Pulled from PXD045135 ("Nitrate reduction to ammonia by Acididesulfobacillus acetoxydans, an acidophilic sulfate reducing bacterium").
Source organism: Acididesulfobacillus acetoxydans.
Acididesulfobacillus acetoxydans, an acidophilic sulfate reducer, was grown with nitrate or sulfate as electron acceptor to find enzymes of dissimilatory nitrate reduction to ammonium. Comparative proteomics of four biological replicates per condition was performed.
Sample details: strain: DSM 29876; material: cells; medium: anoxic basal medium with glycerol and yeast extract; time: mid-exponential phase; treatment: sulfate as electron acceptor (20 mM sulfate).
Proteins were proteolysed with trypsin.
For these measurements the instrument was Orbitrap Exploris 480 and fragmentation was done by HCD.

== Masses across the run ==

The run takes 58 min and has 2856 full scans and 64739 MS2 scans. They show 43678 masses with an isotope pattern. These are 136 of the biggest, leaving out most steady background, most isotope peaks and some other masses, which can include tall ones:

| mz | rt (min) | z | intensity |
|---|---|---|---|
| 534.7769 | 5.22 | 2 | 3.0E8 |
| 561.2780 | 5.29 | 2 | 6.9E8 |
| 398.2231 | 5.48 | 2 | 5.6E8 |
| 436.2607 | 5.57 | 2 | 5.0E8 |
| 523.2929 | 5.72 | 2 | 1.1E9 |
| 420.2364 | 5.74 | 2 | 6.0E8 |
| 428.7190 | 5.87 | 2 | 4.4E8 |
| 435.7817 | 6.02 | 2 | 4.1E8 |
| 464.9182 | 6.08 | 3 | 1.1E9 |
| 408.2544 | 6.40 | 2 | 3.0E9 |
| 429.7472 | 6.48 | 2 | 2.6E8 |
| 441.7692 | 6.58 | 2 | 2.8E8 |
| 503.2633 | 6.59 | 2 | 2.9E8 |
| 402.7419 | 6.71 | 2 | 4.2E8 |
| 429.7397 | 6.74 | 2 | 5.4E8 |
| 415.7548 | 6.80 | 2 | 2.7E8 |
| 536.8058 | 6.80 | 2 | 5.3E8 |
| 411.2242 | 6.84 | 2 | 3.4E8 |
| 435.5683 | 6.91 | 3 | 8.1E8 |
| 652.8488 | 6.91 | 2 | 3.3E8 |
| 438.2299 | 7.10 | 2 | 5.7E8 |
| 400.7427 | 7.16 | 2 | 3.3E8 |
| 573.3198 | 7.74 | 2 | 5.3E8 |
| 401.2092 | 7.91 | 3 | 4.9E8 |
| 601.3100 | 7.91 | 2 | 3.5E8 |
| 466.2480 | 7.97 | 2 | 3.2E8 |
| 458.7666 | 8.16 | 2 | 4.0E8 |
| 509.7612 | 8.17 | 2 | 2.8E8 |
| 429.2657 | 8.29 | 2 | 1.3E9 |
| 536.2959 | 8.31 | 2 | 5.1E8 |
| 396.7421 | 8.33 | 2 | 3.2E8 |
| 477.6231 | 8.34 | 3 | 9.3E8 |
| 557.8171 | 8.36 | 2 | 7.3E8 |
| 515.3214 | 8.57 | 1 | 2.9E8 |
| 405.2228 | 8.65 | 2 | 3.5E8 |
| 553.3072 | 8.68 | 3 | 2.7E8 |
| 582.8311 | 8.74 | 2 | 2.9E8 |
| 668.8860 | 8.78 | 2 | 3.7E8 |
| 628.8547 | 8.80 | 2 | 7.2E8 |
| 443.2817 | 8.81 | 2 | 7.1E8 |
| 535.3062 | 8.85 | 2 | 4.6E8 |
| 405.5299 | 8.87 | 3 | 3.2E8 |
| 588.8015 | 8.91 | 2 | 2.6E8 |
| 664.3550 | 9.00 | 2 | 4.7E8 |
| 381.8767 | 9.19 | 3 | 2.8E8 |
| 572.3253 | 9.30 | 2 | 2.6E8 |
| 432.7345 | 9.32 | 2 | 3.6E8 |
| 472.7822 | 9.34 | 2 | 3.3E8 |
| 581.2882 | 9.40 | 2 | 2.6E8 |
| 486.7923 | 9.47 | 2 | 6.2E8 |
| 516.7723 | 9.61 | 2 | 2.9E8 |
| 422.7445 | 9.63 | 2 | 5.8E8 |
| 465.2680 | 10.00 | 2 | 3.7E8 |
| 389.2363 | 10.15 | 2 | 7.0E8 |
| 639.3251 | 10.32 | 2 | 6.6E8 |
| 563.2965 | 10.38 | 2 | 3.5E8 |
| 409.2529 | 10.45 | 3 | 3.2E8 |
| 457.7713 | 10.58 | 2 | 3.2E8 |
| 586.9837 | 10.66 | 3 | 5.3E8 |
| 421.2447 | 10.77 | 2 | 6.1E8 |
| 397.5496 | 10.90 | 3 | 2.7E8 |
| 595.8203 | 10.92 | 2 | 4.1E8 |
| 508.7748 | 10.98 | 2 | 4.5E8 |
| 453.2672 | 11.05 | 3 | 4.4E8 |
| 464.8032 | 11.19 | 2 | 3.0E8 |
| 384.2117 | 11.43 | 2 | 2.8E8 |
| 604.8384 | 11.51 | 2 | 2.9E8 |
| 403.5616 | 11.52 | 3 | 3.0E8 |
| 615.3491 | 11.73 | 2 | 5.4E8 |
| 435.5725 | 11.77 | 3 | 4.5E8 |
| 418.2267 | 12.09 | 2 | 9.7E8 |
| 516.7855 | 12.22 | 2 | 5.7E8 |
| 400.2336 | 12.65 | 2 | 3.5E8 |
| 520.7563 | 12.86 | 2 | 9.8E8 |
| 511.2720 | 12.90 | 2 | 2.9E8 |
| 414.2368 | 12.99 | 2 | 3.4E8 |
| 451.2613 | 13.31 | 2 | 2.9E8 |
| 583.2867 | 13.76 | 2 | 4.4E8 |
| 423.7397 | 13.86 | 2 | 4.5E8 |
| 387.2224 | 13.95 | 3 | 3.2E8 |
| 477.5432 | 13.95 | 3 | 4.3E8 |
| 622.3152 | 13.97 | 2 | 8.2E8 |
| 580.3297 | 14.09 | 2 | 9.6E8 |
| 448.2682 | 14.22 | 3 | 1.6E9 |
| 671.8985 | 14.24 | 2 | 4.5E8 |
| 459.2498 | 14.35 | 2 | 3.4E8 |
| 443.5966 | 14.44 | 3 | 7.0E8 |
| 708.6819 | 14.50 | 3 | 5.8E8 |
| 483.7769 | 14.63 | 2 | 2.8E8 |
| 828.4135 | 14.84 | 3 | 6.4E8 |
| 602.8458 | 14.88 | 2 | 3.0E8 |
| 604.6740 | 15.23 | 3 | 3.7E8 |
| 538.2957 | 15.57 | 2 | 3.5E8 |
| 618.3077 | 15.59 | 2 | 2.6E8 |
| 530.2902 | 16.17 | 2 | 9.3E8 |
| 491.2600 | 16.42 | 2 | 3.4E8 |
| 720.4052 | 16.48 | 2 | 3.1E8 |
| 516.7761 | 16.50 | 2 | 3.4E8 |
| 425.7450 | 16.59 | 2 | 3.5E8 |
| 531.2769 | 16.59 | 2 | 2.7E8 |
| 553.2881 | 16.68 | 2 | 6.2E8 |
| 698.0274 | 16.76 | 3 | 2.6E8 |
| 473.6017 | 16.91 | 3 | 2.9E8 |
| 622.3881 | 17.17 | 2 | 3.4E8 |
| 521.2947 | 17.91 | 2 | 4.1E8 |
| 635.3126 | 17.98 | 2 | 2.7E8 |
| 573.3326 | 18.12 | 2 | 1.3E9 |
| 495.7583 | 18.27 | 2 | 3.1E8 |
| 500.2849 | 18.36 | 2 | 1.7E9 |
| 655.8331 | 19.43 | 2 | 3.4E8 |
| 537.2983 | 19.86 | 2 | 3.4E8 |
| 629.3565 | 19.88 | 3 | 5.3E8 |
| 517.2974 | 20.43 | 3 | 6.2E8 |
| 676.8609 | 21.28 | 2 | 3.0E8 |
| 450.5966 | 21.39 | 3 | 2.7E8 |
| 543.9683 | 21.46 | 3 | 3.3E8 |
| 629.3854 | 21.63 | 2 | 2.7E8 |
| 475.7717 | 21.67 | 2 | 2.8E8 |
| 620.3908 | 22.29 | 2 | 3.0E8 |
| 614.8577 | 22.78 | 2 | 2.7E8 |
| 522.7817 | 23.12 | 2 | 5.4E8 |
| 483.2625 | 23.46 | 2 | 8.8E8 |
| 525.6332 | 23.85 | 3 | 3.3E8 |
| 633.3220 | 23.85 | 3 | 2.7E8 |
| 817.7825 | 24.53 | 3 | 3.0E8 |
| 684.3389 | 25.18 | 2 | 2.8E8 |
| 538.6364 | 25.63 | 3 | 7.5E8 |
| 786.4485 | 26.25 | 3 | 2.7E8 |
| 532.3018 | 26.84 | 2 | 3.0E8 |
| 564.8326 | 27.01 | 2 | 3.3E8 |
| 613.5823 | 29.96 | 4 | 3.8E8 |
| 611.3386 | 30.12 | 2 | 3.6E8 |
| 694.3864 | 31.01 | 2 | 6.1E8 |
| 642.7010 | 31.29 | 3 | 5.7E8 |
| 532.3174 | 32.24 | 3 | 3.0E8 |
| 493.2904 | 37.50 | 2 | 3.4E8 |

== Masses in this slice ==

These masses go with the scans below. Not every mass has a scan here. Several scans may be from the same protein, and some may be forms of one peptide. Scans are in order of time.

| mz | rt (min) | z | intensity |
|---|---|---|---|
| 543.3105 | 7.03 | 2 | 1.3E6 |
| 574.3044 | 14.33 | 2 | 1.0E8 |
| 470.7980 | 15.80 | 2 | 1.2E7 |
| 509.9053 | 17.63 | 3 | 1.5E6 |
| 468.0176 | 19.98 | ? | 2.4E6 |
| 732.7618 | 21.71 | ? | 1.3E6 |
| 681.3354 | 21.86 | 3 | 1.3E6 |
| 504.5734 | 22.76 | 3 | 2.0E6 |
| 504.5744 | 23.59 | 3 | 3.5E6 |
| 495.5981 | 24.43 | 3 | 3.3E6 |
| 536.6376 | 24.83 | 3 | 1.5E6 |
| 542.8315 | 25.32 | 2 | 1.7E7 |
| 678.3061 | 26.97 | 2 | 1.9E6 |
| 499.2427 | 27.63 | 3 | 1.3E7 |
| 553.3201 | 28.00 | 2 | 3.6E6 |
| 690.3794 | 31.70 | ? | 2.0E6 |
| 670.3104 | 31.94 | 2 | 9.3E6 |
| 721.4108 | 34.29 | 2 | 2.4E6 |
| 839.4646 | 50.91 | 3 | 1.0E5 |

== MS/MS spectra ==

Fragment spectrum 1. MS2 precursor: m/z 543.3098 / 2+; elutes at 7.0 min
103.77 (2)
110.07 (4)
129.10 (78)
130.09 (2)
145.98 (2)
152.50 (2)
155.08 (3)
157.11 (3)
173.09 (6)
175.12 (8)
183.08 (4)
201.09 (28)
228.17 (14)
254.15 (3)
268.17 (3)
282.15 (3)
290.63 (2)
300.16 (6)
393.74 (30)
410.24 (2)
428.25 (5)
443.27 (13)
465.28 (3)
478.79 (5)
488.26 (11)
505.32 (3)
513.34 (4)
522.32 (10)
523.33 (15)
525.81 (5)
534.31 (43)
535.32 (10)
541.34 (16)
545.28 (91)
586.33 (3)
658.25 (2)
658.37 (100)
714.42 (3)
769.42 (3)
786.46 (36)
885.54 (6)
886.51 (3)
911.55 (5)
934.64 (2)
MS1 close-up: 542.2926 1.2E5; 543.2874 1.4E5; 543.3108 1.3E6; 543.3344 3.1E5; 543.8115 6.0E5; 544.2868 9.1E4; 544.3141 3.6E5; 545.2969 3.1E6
Candidate: EAVKLGGGQAR (confidence 0.99)
Interpreted peaks:
* 658.37 = y7
* 545.28 = y6
* 534.31 = prec-H2O^2
* 786.46 = y8
* 393.74 = y8^2
* 201.09 = b2
* 541.34 = b5
* 523.33 = b5-H2O
* 228.17 = internal VK
* 443.27 = y9^2
* 488.26 = y5
* 175.12 = y1
* 300.16 = b3
* 885.54 = y9
* 173.09 = a2
* 428.25 = b4
* 478.79 = y10^2
* 513.34 = a5
* 183.08 = b2-H2O
* 282.15 = b3-H2O
* 157.11 = y1-H2O
* 410.24 = b4-H2O

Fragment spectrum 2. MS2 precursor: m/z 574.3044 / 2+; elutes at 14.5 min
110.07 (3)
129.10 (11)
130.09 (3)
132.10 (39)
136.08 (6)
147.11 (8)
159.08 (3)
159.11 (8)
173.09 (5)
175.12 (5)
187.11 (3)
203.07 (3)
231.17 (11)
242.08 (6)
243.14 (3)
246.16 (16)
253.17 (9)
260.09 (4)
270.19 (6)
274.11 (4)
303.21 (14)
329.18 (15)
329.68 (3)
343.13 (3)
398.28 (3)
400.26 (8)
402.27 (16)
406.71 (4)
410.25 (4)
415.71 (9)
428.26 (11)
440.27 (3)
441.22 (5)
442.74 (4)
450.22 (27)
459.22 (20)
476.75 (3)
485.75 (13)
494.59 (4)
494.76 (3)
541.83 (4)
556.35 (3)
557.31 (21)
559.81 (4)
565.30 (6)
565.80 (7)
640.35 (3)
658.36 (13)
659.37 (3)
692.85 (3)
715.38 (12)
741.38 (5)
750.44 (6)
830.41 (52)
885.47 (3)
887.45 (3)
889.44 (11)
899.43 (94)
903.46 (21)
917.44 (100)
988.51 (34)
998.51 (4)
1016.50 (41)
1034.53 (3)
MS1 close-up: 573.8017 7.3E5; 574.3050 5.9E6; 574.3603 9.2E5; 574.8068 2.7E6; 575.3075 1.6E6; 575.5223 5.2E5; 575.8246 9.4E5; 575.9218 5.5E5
Candidate: IRTGETGDSVI (confidence 0.99)
Interpreted peaks:
* 917.44 = b9
* 899.43 = b9-H2O
* 830.41 = b8
* 1016.50 = b10
* 132.10 = y1
* 988.51 = a10
* 450.22 = b9-H2O^2
* 557.31 = b5
* 459.22 = b9^2
* 658.36 = b6
* 715.38 = b7
* 889.44 = a9
* 231.17 = y2
* 415.71 = b8^2
* 253.17 = b2-NH3
* 159.11 = internal SV-CO
* 565.80 = prec-NH3^2
* 270.19 = b2
* 565.30 = prec-H2O^2
* 242.08 = internal GDS-H2O
* 406.71 = b8-H2O^2
* 260.09 = internal GDS
* 274.11 = internal TGD
* 187.11 = internal SV
* 329.68 = b6^2
* 203.07 = internal DS
* 159.08 = internal TG
* 640.35 = b6-H2O

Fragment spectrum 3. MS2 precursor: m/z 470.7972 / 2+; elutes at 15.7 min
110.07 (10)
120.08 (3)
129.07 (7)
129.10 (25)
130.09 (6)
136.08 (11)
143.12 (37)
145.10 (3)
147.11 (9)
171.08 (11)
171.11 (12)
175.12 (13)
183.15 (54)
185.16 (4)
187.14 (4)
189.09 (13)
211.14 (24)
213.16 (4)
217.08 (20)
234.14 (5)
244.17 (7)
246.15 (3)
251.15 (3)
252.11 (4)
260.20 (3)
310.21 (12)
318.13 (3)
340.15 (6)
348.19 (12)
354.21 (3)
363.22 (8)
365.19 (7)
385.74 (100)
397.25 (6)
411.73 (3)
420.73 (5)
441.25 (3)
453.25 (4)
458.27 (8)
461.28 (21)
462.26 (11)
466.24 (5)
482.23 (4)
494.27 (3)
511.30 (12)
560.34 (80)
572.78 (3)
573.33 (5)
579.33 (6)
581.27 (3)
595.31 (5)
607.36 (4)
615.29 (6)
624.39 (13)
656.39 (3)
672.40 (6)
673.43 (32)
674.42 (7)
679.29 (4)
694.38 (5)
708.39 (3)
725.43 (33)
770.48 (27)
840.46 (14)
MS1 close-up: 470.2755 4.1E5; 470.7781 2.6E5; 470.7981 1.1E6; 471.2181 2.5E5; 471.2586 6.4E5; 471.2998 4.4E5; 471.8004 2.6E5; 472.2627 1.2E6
Candidate: AVPIVINSK (confidence 0.99)
Interpreted peaks:
* 385.74 = y7^2
* 560.34 = y5
* 183.15 = internal PI-CO
* 143.12 = a2
* 673.43 = y6
* 770.48 = y7
* 129.10 = y1-H2O
* 211.14 = internal PI
* 461.28 = y4
* 310.21 = internal VPI
* 171.11 = b2
* 348.19 = y3
* 147.11 = y1
* 130.09 = y1-NH3
* 234.14 = y2
* 185.16 = internal IV-CO
* 213.16 = internal IV

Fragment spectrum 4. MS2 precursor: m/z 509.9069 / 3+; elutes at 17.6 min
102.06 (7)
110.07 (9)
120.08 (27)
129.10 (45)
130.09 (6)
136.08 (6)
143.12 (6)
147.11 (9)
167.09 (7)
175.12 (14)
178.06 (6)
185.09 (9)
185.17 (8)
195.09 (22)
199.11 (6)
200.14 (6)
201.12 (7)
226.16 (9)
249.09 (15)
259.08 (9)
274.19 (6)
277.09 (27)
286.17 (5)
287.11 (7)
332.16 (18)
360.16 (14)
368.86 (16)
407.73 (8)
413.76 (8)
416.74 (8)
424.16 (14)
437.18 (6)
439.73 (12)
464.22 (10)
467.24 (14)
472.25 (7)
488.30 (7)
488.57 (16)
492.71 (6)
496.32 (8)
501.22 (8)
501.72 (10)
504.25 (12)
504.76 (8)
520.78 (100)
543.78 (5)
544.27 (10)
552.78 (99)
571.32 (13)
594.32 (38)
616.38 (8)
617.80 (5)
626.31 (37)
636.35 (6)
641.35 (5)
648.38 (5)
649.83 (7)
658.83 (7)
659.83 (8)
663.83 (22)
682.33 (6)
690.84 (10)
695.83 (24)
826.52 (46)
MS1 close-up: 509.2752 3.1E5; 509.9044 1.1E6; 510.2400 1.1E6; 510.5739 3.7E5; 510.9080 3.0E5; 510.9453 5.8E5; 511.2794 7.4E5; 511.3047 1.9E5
Candidate: M(ox)EFPELTEM(ox)GRR (confidence 0.99)
Interpreted peaks:
* 520.78 = y9-CH4SO^2
* 552.78 = y9^2
* 594.32 = y10-CH4SO^2
* 626.31 = y10^2
* 120.08 = imm. F
* 277.09 = b2
* 488.57 = prec-CH4SO^3
* 368.86 = y9^3
* 249.09 = a2
* 360.16 = b3-CH4SO
* 175.12 = y1
* 424.16 = b3
* 439.73 = y7^2
* 504.25 = y8^2
* 544.27 = y9-NH3^2
* 690.84 = y11^2
* 259.08 = b2-H2O
* 407.73 = y7-CH4SO^2
* 102.06 = imm. E
* 472.25 = y8-CH4SO^2
* 658.83 = y11-CH4SO^2
* 543.78 = y9-H2O^2
* 617.80 = y10-NH3^2

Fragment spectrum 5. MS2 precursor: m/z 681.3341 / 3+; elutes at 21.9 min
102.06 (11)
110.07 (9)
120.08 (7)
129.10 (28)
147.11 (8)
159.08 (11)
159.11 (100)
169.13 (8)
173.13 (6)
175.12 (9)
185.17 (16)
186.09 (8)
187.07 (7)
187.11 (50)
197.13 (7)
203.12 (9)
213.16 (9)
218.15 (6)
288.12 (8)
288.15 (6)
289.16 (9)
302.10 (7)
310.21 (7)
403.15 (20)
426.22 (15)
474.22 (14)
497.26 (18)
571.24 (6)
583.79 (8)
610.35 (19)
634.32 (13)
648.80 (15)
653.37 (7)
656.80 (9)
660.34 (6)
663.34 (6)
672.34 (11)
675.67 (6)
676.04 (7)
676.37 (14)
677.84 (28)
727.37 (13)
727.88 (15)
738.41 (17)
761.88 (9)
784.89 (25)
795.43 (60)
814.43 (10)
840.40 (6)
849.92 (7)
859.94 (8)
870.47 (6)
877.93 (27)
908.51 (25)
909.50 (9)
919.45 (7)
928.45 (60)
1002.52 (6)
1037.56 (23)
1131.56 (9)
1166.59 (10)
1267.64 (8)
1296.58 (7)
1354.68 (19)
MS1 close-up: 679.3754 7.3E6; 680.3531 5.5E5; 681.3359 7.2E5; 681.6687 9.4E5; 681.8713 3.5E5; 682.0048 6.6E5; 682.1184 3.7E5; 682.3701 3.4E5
Candidate: SVTGEDVSTEELGGALAHNR (confidence 0.99)
Interpreted peaks:
* 159.11 = a2
* 795.43 = y8
* 928.45 = y18^2
* 187.11 = b2
* 677.84 = y13^2
* 877.93 = y17^2
* 908.51 = y9
* 784.89 = y15^2
* 1037.56 = y10
* 403.15 = internal TGED
* 610.35 = y5
* 1354.68 = y13
* 497.26 = y4
* 738.41 = y7
* 426.22 = y3
* 727.88 = y14^2 M+1
* 474.22 = b5
* 727.37 = y14^2
* 634.32 = y12^2
* 159.08 = internal TG
* 102.06 = imm. E
* 1166.59 = y11
* 110.07 = imm. H
* 175.12 = y1
* 289.16 = y2
* 1267.64 = y12
* 186.09 = internal GGA
* 583.79 = y11^2
* 288.12 = internal TGE
* 919.45 = y18-H2O^2
* 187.07 = internal GE
* 302.10 = internal GED
* 288.15 = b3
* 840.40 = y16-H2O^2
* 571.24 = b6-H2O

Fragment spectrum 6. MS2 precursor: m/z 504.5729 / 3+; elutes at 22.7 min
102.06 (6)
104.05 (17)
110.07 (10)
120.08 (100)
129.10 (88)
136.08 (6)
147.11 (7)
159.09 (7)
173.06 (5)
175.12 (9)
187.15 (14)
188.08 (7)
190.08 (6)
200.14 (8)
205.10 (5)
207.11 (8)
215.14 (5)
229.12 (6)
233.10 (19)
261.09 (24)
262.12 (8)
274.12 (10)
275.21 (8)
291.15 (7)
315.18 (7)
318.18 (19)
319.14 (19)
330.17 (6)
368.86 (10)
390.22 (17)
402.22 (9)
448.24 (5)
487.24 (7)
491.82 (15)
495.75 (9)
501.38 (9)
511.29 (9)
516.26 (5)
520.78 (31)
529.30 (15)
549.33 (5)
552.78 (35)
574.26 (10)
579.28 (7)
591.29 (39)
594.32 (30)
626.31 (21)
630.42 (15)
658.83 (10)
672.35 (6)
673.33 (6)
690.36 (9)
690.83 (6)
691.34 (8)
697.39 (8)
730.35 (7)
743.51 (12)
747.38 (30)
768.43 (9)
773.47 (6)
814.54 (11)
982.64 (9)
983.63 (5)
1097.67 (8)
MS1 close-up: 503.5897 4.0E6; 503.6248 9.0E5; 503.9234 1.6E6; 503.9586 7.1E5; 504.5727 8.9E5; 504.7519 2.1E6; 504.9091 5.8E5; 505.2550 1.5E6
Relative to scan 4, the neutral mass is about 16.00 Da lighter. The peaks in common include that scan's y1, y9^2, y9^3, y10^2 and y11^2. Shifted by that mass: that scan's b2 to 261.09.
Candidate: MEFPELTEM(ox)GRR (confidence 0.90)
Interpreted peaks:
* 120.08 = imm. F
* 552.78 = y9^2
* 520.78 = y9-CH4SO^2
* 594.32 = y10-CH4SO^2
* 261.09 = b2
* 626.31 = y10^2
* 233.10 = a2
* 104.05 = imm. M
* 368.86 = y9^3
* 658.83 = y11-CH4SO^2
* 175.12 = y1
* 691.34 = y11^2 M+1
* 690.83 = y11^2
* 102.06 = imm. E
Looks chimeric with: AKTIDPAALELLKK (3+), giving y1 147.11, b2 200.14, y2 275.21, y4 501.38, b5 529.30, y5 630.42, b7 697.39, b8 768.43, y7 814.54

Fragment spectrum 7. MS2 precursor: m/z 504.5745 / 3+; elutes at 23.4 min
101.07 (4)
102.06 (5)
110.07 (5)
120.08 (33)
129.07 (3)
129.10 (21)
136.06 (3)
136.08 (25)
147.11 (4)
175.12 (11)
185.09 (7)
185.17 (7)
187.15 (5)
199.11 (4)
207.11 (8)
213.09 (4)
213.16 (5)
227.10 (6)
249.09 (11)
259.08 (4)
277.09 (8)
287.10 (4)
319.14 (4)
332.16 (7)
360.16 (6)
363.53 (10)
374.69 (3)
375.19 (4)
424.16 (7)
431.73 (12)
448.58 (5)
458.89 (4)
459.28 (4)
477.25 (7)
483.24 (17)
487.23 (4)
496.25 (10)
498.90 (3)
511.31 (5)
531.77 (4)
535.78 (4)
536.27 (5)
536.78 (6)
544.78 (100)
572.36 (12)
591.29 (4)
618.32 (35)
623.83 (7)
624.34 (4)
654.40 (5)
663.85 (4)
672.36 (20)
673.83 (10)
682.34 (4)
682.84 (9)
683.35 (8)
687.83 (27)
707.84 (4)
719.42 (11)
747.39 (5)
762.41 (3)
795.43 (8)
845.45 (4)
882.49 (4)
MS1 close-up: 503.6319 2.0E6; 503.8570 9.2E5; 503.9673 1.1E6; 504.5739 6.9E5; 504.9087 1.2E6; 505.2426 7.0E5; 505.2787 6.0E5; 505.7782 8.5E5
Compared with scan 4, this peptide measures about 16.00 Da lighter. Shared peaks include that scan's b2, b3 and y1. Shifted by that mass, divided by the ion's charge: that scan's y7^2 to 431.73, y8^2 to 496.25, y9^2 to 544.78, y9^3 to 363.53, y10^2 to 618.32.
Candidate: M(ox)EFPELTEMGRR (confidence 0.99)
Interpreted peaks:
* 544.78 = y9^2
* 618.32 = y10^2
* 120.08 = imm. F
* 483.24 = prec-CH4SO^3
* 431.73 = y7^2
* 249.09 = a2
* 175.12 = y1
* 496.25 = y8^2
* 673.83 = y11-H2O^2
* 363.53 = y9^3
* 682.84 = y11^2
* 277.09 = b2
* 424.16 = b3
* 227.10 = internal PE
* 360.16 = b3-CH4SO
* 102.06 = imm. E
* 536.27 = y9-NH3^2
* 213.09 = b2-CH4SO
* 535.78 = y9-H2O^2
* 259.08 = b2-H2O
* 199.11 = internal PE-CO
* 375.19 = y6^2
* 845.45 = y7-NH3
* 498.90 = prec-NH3^3

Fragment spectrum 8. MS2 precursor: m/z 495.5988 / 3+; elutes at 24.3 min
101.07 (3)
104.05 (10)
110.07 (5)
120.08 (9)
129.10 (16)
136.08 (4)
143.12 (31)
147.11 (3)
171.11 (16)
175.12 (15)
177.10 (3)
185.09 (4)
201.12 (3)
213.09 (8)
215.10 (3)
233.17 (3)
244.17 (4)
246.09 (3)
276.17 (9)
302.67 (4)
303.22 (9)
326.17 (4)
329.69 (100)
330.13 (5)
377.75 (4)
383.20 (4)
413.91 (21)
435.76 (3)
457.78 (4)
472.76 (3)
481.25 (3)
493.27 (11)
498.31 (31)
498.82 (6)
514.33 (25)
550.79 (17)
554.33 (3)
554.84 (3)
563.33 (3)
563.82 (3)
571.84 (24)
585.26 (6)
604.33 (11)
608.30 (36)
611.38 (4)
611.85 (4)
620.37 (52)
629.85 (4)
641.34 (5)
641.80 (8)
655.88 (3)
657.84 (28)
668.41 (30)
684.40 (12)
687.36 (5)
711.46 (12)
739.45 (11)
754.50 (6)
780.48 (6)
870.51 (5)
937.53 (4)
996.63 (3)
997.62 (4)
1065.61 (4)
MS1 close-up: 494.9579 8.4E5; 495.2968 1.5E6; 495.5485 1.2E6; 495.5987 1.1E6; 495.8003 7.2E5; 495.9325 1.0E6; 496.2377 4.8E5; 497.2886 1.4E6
Candidate: GLVDDVIDPRETR (confidence 0.99)
Interpreted peaks:
* 329.69 = y5^2
* 608.30 = y10^2
* 143.12 = a2
* 657.84 = y11^2
* 550.79 = y9^2
* 171.11 = b2
* 175.12 = y1
* 493.27 = y8^2
* 276.17 = y2
* 330.13 = internal VDD
* 641.34 = y5-NH3
* 383.20 = internal PRE
* 326.17 = internal IDP

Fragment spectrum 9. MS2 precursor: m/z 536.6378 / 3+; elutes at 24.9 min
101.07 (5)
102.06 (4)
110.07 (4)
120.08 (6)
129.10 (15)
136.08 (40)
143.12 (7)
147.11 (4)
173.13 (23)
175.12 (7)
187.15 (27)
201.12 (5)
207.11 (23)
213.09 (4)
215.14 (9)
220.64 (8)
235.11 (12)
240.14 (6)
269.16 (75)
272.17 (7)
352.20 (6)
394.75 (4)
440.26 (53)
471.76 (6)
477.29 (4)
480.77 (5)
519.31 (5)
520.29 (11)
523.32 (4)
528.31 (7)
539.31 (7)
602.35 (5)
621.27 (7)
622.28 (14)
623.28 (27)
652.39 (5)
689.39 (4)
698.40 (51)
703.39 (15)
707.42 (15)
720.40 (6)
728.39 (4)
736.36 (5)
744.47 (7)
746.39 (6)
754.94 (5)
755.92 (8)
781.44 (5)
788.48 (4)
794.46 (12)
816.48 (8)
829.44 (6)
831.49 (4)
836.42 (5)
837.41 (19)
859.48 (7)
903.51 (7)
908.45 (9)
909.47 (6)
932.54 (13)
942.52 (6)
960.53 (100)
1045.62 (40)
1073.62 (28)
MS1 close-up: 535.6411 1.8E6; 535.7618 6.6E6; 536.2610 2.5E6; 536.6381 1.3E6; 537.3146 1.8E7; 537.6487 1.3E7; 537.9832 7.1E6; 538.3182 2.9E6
Candidate: SIEKQLQELNHLR (confidence 0.90)
Interpreted peaks:
* 173.13 = a2
* 175.12 = y1
* 539.31 = y4
* 781.44 = y6
* 652.39 = y5
* 101.07 = imm. Q
* 201.12 = b2
* 102.06 = imm. E
* 110.07 = imm. H
Looks chimeric with: TLGRFQLSGIPPAPR (3+), giving b2 215.14, y2 272.17, y4 440.26, b6 703.39, y7 707.42, y8 794.46, b7 816.48, b8 903.51, b9 960.53, b10 1073.62

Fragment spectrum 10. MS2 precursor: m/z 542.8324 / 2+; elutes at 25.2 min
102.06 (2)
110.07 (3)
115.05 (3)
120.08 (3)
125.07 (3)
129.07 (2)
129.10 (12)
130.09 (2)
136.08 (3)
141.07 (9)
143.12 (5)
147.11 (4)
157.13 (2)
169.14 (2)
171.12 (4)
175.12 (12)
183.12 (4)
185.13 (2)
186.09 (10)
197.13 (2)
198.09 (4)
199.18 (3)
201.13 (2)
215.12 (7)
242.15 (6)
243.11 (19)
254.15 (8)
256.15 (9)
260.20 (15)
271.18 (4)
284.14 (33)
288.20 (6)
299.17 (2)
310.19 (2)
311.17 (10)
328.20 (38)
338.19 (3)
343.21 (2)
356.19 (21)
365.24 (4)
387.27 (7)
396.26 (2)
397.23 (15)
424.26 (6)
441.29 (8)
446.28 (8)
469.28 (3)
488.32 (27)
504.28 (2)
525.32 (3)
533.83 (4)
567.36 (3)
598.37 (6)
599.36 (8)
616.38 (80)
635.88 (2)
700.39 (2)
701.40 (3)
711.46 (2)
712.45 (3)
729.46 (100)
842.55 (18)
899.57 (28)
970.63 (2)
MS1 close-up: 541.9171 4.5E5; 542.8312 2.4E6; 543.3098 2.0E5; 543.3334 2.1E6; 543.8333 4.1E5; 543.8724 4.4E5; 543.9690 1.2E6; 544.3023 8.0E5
Candidate: GGAGLIQTVIR (confidence 0.99)
Interpreted peaks:
* 729.46 = y6
* 616.38 = y5
* 328.20 = a5
* 899.57 = y8
* 488.32 = y4
* 356.19 = b5
* 243.11 = b4
* 842.55 = y7
* 175.12 = y1
* 186.09 = b3
* 441.29 = y8-H2O^2
* 599.36 = y5-NH3
* 215.12 = a4
* 387.27 = y3
* 242.15 = internal IQ
* 288.20 = y2
* 598.37 = y5-H2O
* 143.12 = internal GL-CO
* 271.18 = y2-NH3
* 183.12 = internal TV-H2O
* 533.83 = prec-H2O^2
* 365.24 = y6^2
* 171.12 = internal GL
* 115.05 = b2
* 338.19 = b5-H2O
* 469.28 = b6
* 201.13 = internal TV
* 299.17 = internal GAGL
* 129.07 = internal GA

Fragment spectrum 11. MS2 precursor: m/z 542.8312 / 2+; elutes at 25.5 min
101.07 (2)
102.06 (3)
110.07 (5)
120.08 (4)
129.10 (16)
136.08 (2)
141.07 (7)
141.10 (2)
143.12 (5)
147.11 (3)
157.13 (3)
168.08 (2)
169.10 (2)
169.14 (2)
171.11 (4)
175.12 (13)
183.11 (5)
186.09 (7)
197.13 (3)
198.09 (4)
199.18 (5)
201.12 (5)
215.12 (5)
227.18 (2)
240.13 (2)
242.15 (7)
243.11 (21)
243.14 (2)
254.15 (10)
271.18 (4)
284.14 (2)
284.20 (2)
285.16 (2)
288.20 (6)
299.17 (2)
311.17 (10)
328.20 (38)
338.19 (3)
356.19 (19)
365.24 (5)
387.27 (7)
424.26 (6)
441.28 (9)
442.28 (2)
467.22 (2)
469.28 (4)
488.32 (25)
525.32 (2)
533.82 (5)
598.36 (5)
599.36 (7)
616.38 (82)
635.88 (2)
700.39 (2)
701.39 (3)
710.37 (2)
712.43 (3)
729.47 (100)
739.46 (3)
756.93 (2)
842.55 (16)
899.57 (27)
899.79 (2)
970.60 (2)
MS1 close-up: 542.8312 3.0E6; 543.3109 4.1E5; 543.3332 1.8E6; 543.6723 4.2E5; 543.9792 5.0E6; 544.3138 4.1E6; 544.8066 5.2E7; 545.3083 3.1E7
Same precursor as scan 10 and at about the same time. The peaks in common include scan 10's y2, y3, y4, y5, y6, y6^2, y7 and y8.
Candidate: GGAGLIQTVIR (confidence 0.99)
Interpreted peaks:
* 729.47 = y6
* 616.38 = y5
* 328.20 = a5
* 899.57 = y8
* 488.32 = y4
* 243.11 = b4
* 356.19 = b5
* 842.55 = y7
* 175.12 = y1
* 441.28 = y8-H2O^2
* 599.36 = y5-NH3
* 186.09 = b3
* 242.15 = internal IQ
* 387.27 = y3
* 288.20 = y2
* 201.12 = internal TV
* 215.12 = a4
* 183.11 = internal TV-H2O
* 143.12 = internal GL-CO
* 199.18 = internal LI-CO
* 365.24 = y6^2
* 271.18 = y2-NH3
* 171.11 = internal GL
* 469.28 = b6
* 712.43 = y6-NH3
* 338.19 = b5-H2O
* 101.07 = imm. Q
* 970.60 = y9
* 299.17 = internal GAGL
* 227.18 = internal LI
* 168.08 = b3-H2O
* 284.20 = internal GLI

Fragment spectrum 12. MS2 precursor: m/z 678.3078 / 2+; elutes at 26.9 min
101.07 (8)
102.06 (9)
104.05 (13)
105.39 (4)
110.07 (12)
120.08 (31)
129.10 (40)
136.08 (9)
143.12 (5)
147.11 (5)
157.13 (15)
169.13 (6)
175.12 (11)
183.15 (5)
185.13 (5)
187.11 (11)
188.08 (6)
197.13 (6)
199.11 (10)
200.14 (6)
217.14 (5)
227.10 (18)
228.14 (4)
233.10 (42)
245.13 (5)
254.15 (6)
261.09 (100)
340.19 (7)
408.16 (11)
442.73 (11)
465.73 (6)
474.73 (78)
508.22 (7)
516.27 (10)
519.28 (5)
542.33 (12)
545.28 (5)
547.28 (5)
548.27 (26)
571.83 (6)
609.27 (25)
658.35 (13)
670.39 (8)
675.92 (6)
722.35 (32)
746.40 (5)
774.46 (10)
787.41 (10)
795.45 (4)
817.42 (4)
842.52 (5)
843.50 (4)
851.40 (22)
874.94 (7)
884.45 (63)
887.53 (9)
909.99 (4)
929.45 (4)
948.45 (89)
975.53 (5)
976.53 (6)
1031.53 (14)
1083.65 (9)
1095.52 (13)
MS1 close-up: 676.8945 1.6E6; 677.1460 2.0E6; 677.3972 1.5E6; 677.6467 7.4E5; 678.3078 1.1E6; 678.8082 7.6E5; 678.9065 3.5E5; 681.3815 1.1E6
Compared with scan 6, this peptide measures about 156.10 Da lighter. Shared peaks include scan 6's b2 and y1. Shifted by that mass, divided by the ion's charge: that scan's y9^2 to 474.73 (y8^2 here), y10^2 to 548.27 (y9^2 here).
Candidate: MEFPELTEM(ox)GR (confidence 0.99)
Interpreted peaks:
* 261.09 = b2
* 948.45 = y8
* 474.73 = y8^2
* 884.45 = y8-CH4SO
* 233.10 = a2
* 722.35 = y6
* 120.08 = imm. F
* 548.27 = y9^2
* 609.27 = y5
* 851.40 = y7
* 227.10 = internal PE
* 1031.53 = y9-CH4SO
* 658.35 = y6-CH4SO
* 104.05 = imm. M
* 1095.52 = y9
* 408.16 = b3
* 442.73 = y8-CH4SO^2
* 175.12 = y1
* 516.27 = y9-CH4SO^2
* 199.11 = internal PE-CO
* 102.06 = imm. E
* 508.22 = y4
* 340.19 = internal PEL
* 465.73 = y8-H2O^2
* 245.13 = internal FP
* 545.28 = y5-CH4SO
* 217.14 = internal FP-CO

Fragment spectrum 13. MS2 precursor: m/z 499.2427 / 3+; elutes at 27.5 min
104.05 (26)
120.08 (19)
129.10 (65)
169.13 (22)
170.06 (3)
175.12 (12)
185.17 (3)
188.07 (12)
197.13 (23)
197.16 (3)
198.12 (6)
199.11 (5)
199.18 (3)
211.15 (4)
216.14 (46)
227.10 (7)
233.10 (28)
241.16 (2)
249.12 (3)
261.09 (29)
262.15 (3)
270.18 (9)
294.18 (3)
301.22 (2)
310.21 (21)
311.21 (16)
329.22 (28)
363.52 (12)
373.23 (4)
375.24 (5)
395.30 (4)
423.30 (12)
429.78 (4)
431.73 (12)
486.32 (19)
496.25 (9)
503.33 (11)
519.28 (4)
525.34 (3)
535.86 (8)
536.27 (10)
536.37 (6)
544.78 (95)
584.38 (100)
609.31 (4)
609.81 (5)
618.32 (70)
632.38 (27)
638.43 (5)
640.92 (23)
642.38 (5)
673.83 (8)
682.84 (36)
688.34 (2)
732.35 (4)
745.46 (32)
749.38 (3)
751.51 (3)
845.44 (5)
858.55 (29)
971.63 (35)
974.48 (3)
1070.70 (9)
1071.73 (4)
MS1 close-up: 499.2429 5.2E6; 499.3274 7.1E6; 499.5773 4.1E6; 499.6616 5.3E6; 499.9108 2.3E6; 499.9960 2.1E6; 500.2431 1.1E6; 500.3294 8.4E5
Relative to scan 6, the neutral mass is about 15.99 Da lighter. Recurring here: that scan's b2 and y1. Shifted by that mass, divided by the ion's charge: that scan's y9^2 to 544.78, y9^3 to 363.52, y10^2 to 618.32, y11^2 to 682.84.
Candidate: MEFPELTEMGRR (confidence 0.99)
Interpreted peaks:
* 544.78 = y9^2
* 618.32 = y10^2
* 682.84 = y11^2
* 261.09 = b2
* 233.10 = a2
* 104.05 = imm. M
* 120.08 = imm. F
* 363.52 = y9^3
* 431.73 = y7^2
* 175.12 = y1
* 536.27 = y9-NH3^2
* 496.25 = y8^2
* 673.83 = y11-H2O^2
* 609.81 = y10-NH3^2
* 845.44 = y7-NH3
* 732.35 = y6-NH3
* 609.31 = y10-H2O^2
* 519.28 = y4
* 749.38 = y6
* 974.48 = y8-NH3
Looks chimeric with: SKIPVLLIEKLSR (3+), giving b2 216.14, y2 262.15, b3 329.22, y3 375.24, y4 503.33, b5 525.34, y5 632.38, b6 638.43, y6 745.46, b7 751.51, y7 858.55, y8 971.63, y9 1070.70

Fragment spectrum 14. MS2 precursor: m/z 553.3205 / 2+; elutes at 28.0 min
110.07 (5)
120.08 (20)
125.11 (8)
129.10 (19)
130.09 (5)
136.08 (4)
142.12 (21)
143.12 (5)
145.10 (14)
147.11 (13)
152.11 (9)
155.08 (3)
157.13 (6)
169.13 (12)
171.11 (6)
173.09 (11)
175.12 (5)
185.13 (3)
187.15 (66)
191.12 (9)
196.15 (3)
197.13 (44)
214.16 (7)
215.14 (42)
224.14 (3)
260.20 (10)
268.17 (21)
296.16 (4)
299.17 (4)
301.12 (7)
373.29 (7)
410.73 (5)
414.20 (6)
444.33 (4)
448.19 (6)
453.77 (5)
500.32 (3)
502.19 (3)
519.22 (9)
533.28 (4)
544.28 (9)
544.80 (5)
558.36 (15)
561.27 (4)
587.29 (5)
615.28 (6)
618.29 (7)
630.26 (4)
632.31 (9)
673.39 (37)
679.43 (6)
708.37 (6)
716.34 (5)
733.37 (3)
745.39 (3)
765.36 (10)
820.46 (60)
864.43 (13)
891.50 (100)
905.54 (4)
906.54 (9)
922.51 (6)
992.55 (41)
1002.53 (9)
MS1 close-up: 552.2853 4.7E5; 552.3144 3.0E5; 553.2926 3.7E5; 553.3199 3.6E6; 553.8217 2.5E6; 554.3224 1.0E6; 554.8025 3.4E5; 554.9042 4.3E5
Candidate: LTAFDNALLK (confidence 0.99)
Interpreted peaks:
* 891.50 = y8
* 187.15 = a2
* 820.46 = y7
* 197.13 = b2-H2O
* 215.14 = b2
* 992.55 = y9
* 673.39 = y6
* 268.17 = b3-H2O
* 120.08 = imm. F
* 129.10 = y1-H2O
* 558.36 = y5
* 145.10 = internal TA-CO
* 147.11 = y1
* 173.09 = internal TA
* 260.20 = y2
* 373.29 = y3
* 301.12 = internal DNA
* 414.20 = internal DNAL
* 448.19 = internal AFDN
* 157.13 = internal AL-CO
* 130.09 = y1-NH3
* 410.73 = y7^2
* 444.33 = y4
* 299.17 = internal NAL
* 155.08 = internal TA-H2O
* 185.13 = internal AL

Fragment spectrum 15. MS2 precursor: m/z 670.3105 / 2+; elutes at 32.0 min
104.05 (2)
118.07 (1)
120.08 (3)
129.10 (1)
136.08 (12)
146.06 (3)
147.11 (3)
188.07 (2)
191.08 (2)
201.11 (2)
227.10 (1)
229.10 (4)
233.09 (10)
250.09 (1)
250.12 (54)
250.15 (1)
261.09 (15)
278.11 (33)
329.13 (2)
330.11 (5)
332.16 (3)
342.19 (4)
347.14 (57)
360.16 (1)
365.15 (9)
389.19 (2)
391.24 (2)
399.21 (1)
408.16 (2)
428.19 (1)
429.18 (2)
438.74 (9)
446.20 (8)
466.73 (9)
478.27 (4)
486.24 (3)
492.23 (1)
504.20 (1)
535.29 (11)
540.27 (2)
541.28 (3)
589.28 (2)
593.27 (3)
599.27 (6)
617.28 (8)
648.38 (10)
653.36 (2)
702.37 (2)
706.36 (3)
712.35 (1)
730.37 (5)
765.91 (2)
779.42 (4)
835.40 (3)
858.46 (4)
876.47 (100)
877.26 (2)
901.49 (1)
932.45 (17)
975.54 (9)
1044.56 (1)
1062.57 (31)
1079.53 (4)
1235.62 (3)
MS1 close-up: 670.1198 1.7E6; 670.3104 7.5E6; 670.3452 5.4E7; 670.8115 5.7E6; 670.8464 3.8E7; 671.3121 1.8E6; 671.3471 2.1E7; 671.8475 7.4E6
Compared with scan 12, this peptide measures about 15.99 Da lighter. Shared peaks include scan 12's b2 and b3. Shifted by that mass: that scan's y4 to 492.23, y5 to 593.27, y6 to 706.36, y7 to 835.40, y8 to 932.45.
Candidate: MEFPELTEMGR (confidence 0.90)
Interpreted peaks:
* 932.45 = y8
* 261.09 = b2
* 233.09 = a2
* 466.73 = y8^2
* 1079.53 = y9
* 706.36 = y6
* 593.27 = y5
* 835.40 = y7
* 120.08 = imm. F
* 540.27 = y9^2
* 104.05 = imm. M
* 408.16 = b3
* 492.23 = y4
Looks chimeric with: NYSVPMIGSMIK (2+), giving y1 147.11, b2 278.11, b3 365.15, y3 391.24, y4 478.27, y5 535.29, y6 648.38, y7 779.42, y8 876.47, y9 975.54, y10 1062.57

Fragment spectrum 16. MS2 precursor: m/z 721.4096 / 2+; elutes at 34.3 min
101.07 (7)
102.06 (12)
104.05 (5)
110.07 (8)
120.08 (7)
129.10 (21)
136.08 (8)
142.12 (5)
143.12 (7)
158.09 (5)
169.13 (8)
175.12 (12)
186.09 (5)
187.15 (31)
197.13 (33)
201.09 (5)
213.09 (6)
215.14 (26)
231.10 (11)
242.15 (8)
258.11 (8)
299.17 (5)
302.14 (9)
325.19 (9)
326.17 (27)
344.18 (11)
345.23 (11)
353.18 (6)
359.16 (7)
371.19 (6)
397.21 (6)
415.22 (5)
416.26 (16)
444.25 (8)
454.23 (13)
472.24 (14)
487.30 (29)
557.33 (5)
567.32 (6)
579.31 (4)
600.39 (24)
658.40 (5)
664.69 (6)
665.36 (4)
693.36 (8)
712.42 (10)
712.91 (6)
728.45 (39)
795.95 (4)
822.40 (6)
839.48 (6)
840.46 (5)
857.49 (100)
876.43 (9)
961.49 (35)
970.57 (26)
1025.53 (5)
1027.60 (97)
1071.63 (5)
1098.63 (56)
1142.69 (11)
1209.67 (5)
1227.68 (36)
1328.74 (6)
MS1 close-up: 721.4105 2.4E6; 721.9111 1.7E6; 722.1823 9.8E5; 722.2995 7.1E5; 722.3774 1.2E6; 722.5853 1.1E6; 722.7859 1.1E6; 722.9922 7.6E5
Candidate: LTEAGIEQLAAGLR (confidence 0.99)
Interpreted peaks:
* 857.49 = y8
* 1027.60 = y10
* 1098.63 = y11
* 728.45 = y7
* 1227.68 = y12
* 197.13 = b2-H2O
* 187.15 = a2
* 487.30 = y5
* 326.17 = b3-H2O
* 970.57 = y9
* 215.14 = b2
* 600.39 = y6
* 416.26 = y4
* 472.24 = b5
* 454.23 = b5-H2O
* 175.12 = y1
* 102.06 = imm. E
* 231.10 = internal TE
* 344.18 = b3
* 345.23 = y3
* 302.14 = internal TEA
* 242.15 = internal QL
* 444.25 = a5
* 258.11 = internal EQ
* 359.16 = internal TEAG
* 101.07 = imm. Q
* 353.18 = internal IEQ-H2O
* 397.21 = b4-H2O
* 371.19 = internal IEQ
* 839.48 = y8-H2O
* 567.32 = b6-H2O
* 213.09 = internal TE-H2O
* 840.46 = y8-NH3
* 415.22 = b4
* 158.09 = y1-NH3
* 201.09 = internal EA
* 1209.67 = y12-H2O

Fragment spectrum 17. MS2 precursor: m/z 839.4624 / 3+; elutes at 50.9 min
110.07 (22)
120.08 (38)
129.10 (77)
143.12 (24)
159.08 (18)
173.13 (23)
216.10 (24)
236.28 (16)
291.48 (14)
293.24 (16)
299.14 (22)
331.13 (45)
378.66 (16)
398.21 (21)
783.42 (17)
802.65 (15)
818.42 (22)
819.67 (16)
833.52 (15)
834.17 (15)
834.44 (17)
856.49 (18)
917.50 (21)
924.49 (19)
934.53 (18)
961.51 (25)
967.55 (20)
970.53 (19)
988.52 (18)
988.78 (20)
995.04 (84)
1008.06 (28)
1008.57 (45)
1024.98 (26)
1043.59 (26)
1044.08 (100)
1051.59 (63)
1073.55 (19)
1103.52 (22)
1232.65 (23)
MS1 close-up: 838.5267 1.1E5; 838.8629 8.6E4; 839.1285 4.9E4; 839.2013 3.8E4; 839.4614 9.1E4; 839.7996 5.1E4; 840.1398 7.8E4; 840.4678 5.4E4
Candidate: not identified

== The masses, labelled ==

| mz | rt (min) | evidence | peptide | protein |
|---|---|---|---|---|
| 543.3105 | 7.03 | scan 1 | EAVKLGGGQAR | Acetyl-CoA carboxylase (A0A8S0WZ59) |
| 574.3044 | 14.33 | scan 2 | IRTGETGDSVI | Nitrogen regulatory protein P-II (A0A8S0W3H4) |
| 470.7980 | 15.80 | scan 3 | AVPIVINSK | proA |
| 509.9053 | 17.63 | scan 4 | M(ox)EFPELTEM(ox)GRR | proA |
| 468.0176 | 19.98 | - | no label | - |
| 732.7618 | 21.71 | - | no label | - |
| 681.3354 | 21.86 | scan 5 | SVTGEDVSTEELGGALAHNR | Acetyl-CoA carboxylase (A0A8S0WZ59) |
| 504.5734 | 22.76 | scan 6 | MEFPELTEM(ox)GRR | proA |
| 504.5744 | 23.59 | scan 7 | M(ox)EFPELTEMGRR | proA |
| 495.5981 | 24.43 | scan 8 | GLVDDVIDPRETR | Acetyl-CoA carboxylase (A0A8S0WZ59) |
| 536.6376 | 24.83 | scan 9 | SIEKQLQELNHLR | Acetyl-CoA carboxylase (A0A8S0WZ59) |
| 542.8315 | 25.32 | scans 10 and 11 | GGAGLIQTVIR | proA |
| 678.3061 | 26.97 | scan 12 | MEFPELTEM(ox)GR | proA |
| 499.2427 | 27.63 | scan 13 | MEFPELTEMGRR | proA |
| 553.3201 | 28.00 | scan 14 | LTAFDNALLK | Pyruvoyl-dependent arginine decarboxylase AaxB (A0A8S0W1U7) |
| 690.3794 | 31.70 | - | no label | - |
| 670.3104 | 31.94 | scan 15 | MEFPELTEMGR | proA |
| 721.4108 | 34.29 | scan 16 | LTEAGIEQLAAGLR | proA |
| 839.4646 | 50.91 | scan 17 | no label | - |

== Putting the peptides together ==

- Scans 1, 5, 8 and 9: 4 peptides of Acetyl-CoA carboxylase (DEACI_2480, A0A8S0WZ59). These scans cover residues 2-25, 202-221 and 476-488 of its 515 residues.
- Scans 3, 4, 6, 7, 10, 11, 12, 13, 15 and 16: 5 peptides of Gamma-glutamyl phosphate reductase (proA, A0A8S0WG84). These scans cover residues 1-12, 72-85, 204-214 and 241-249 of its 415 residues.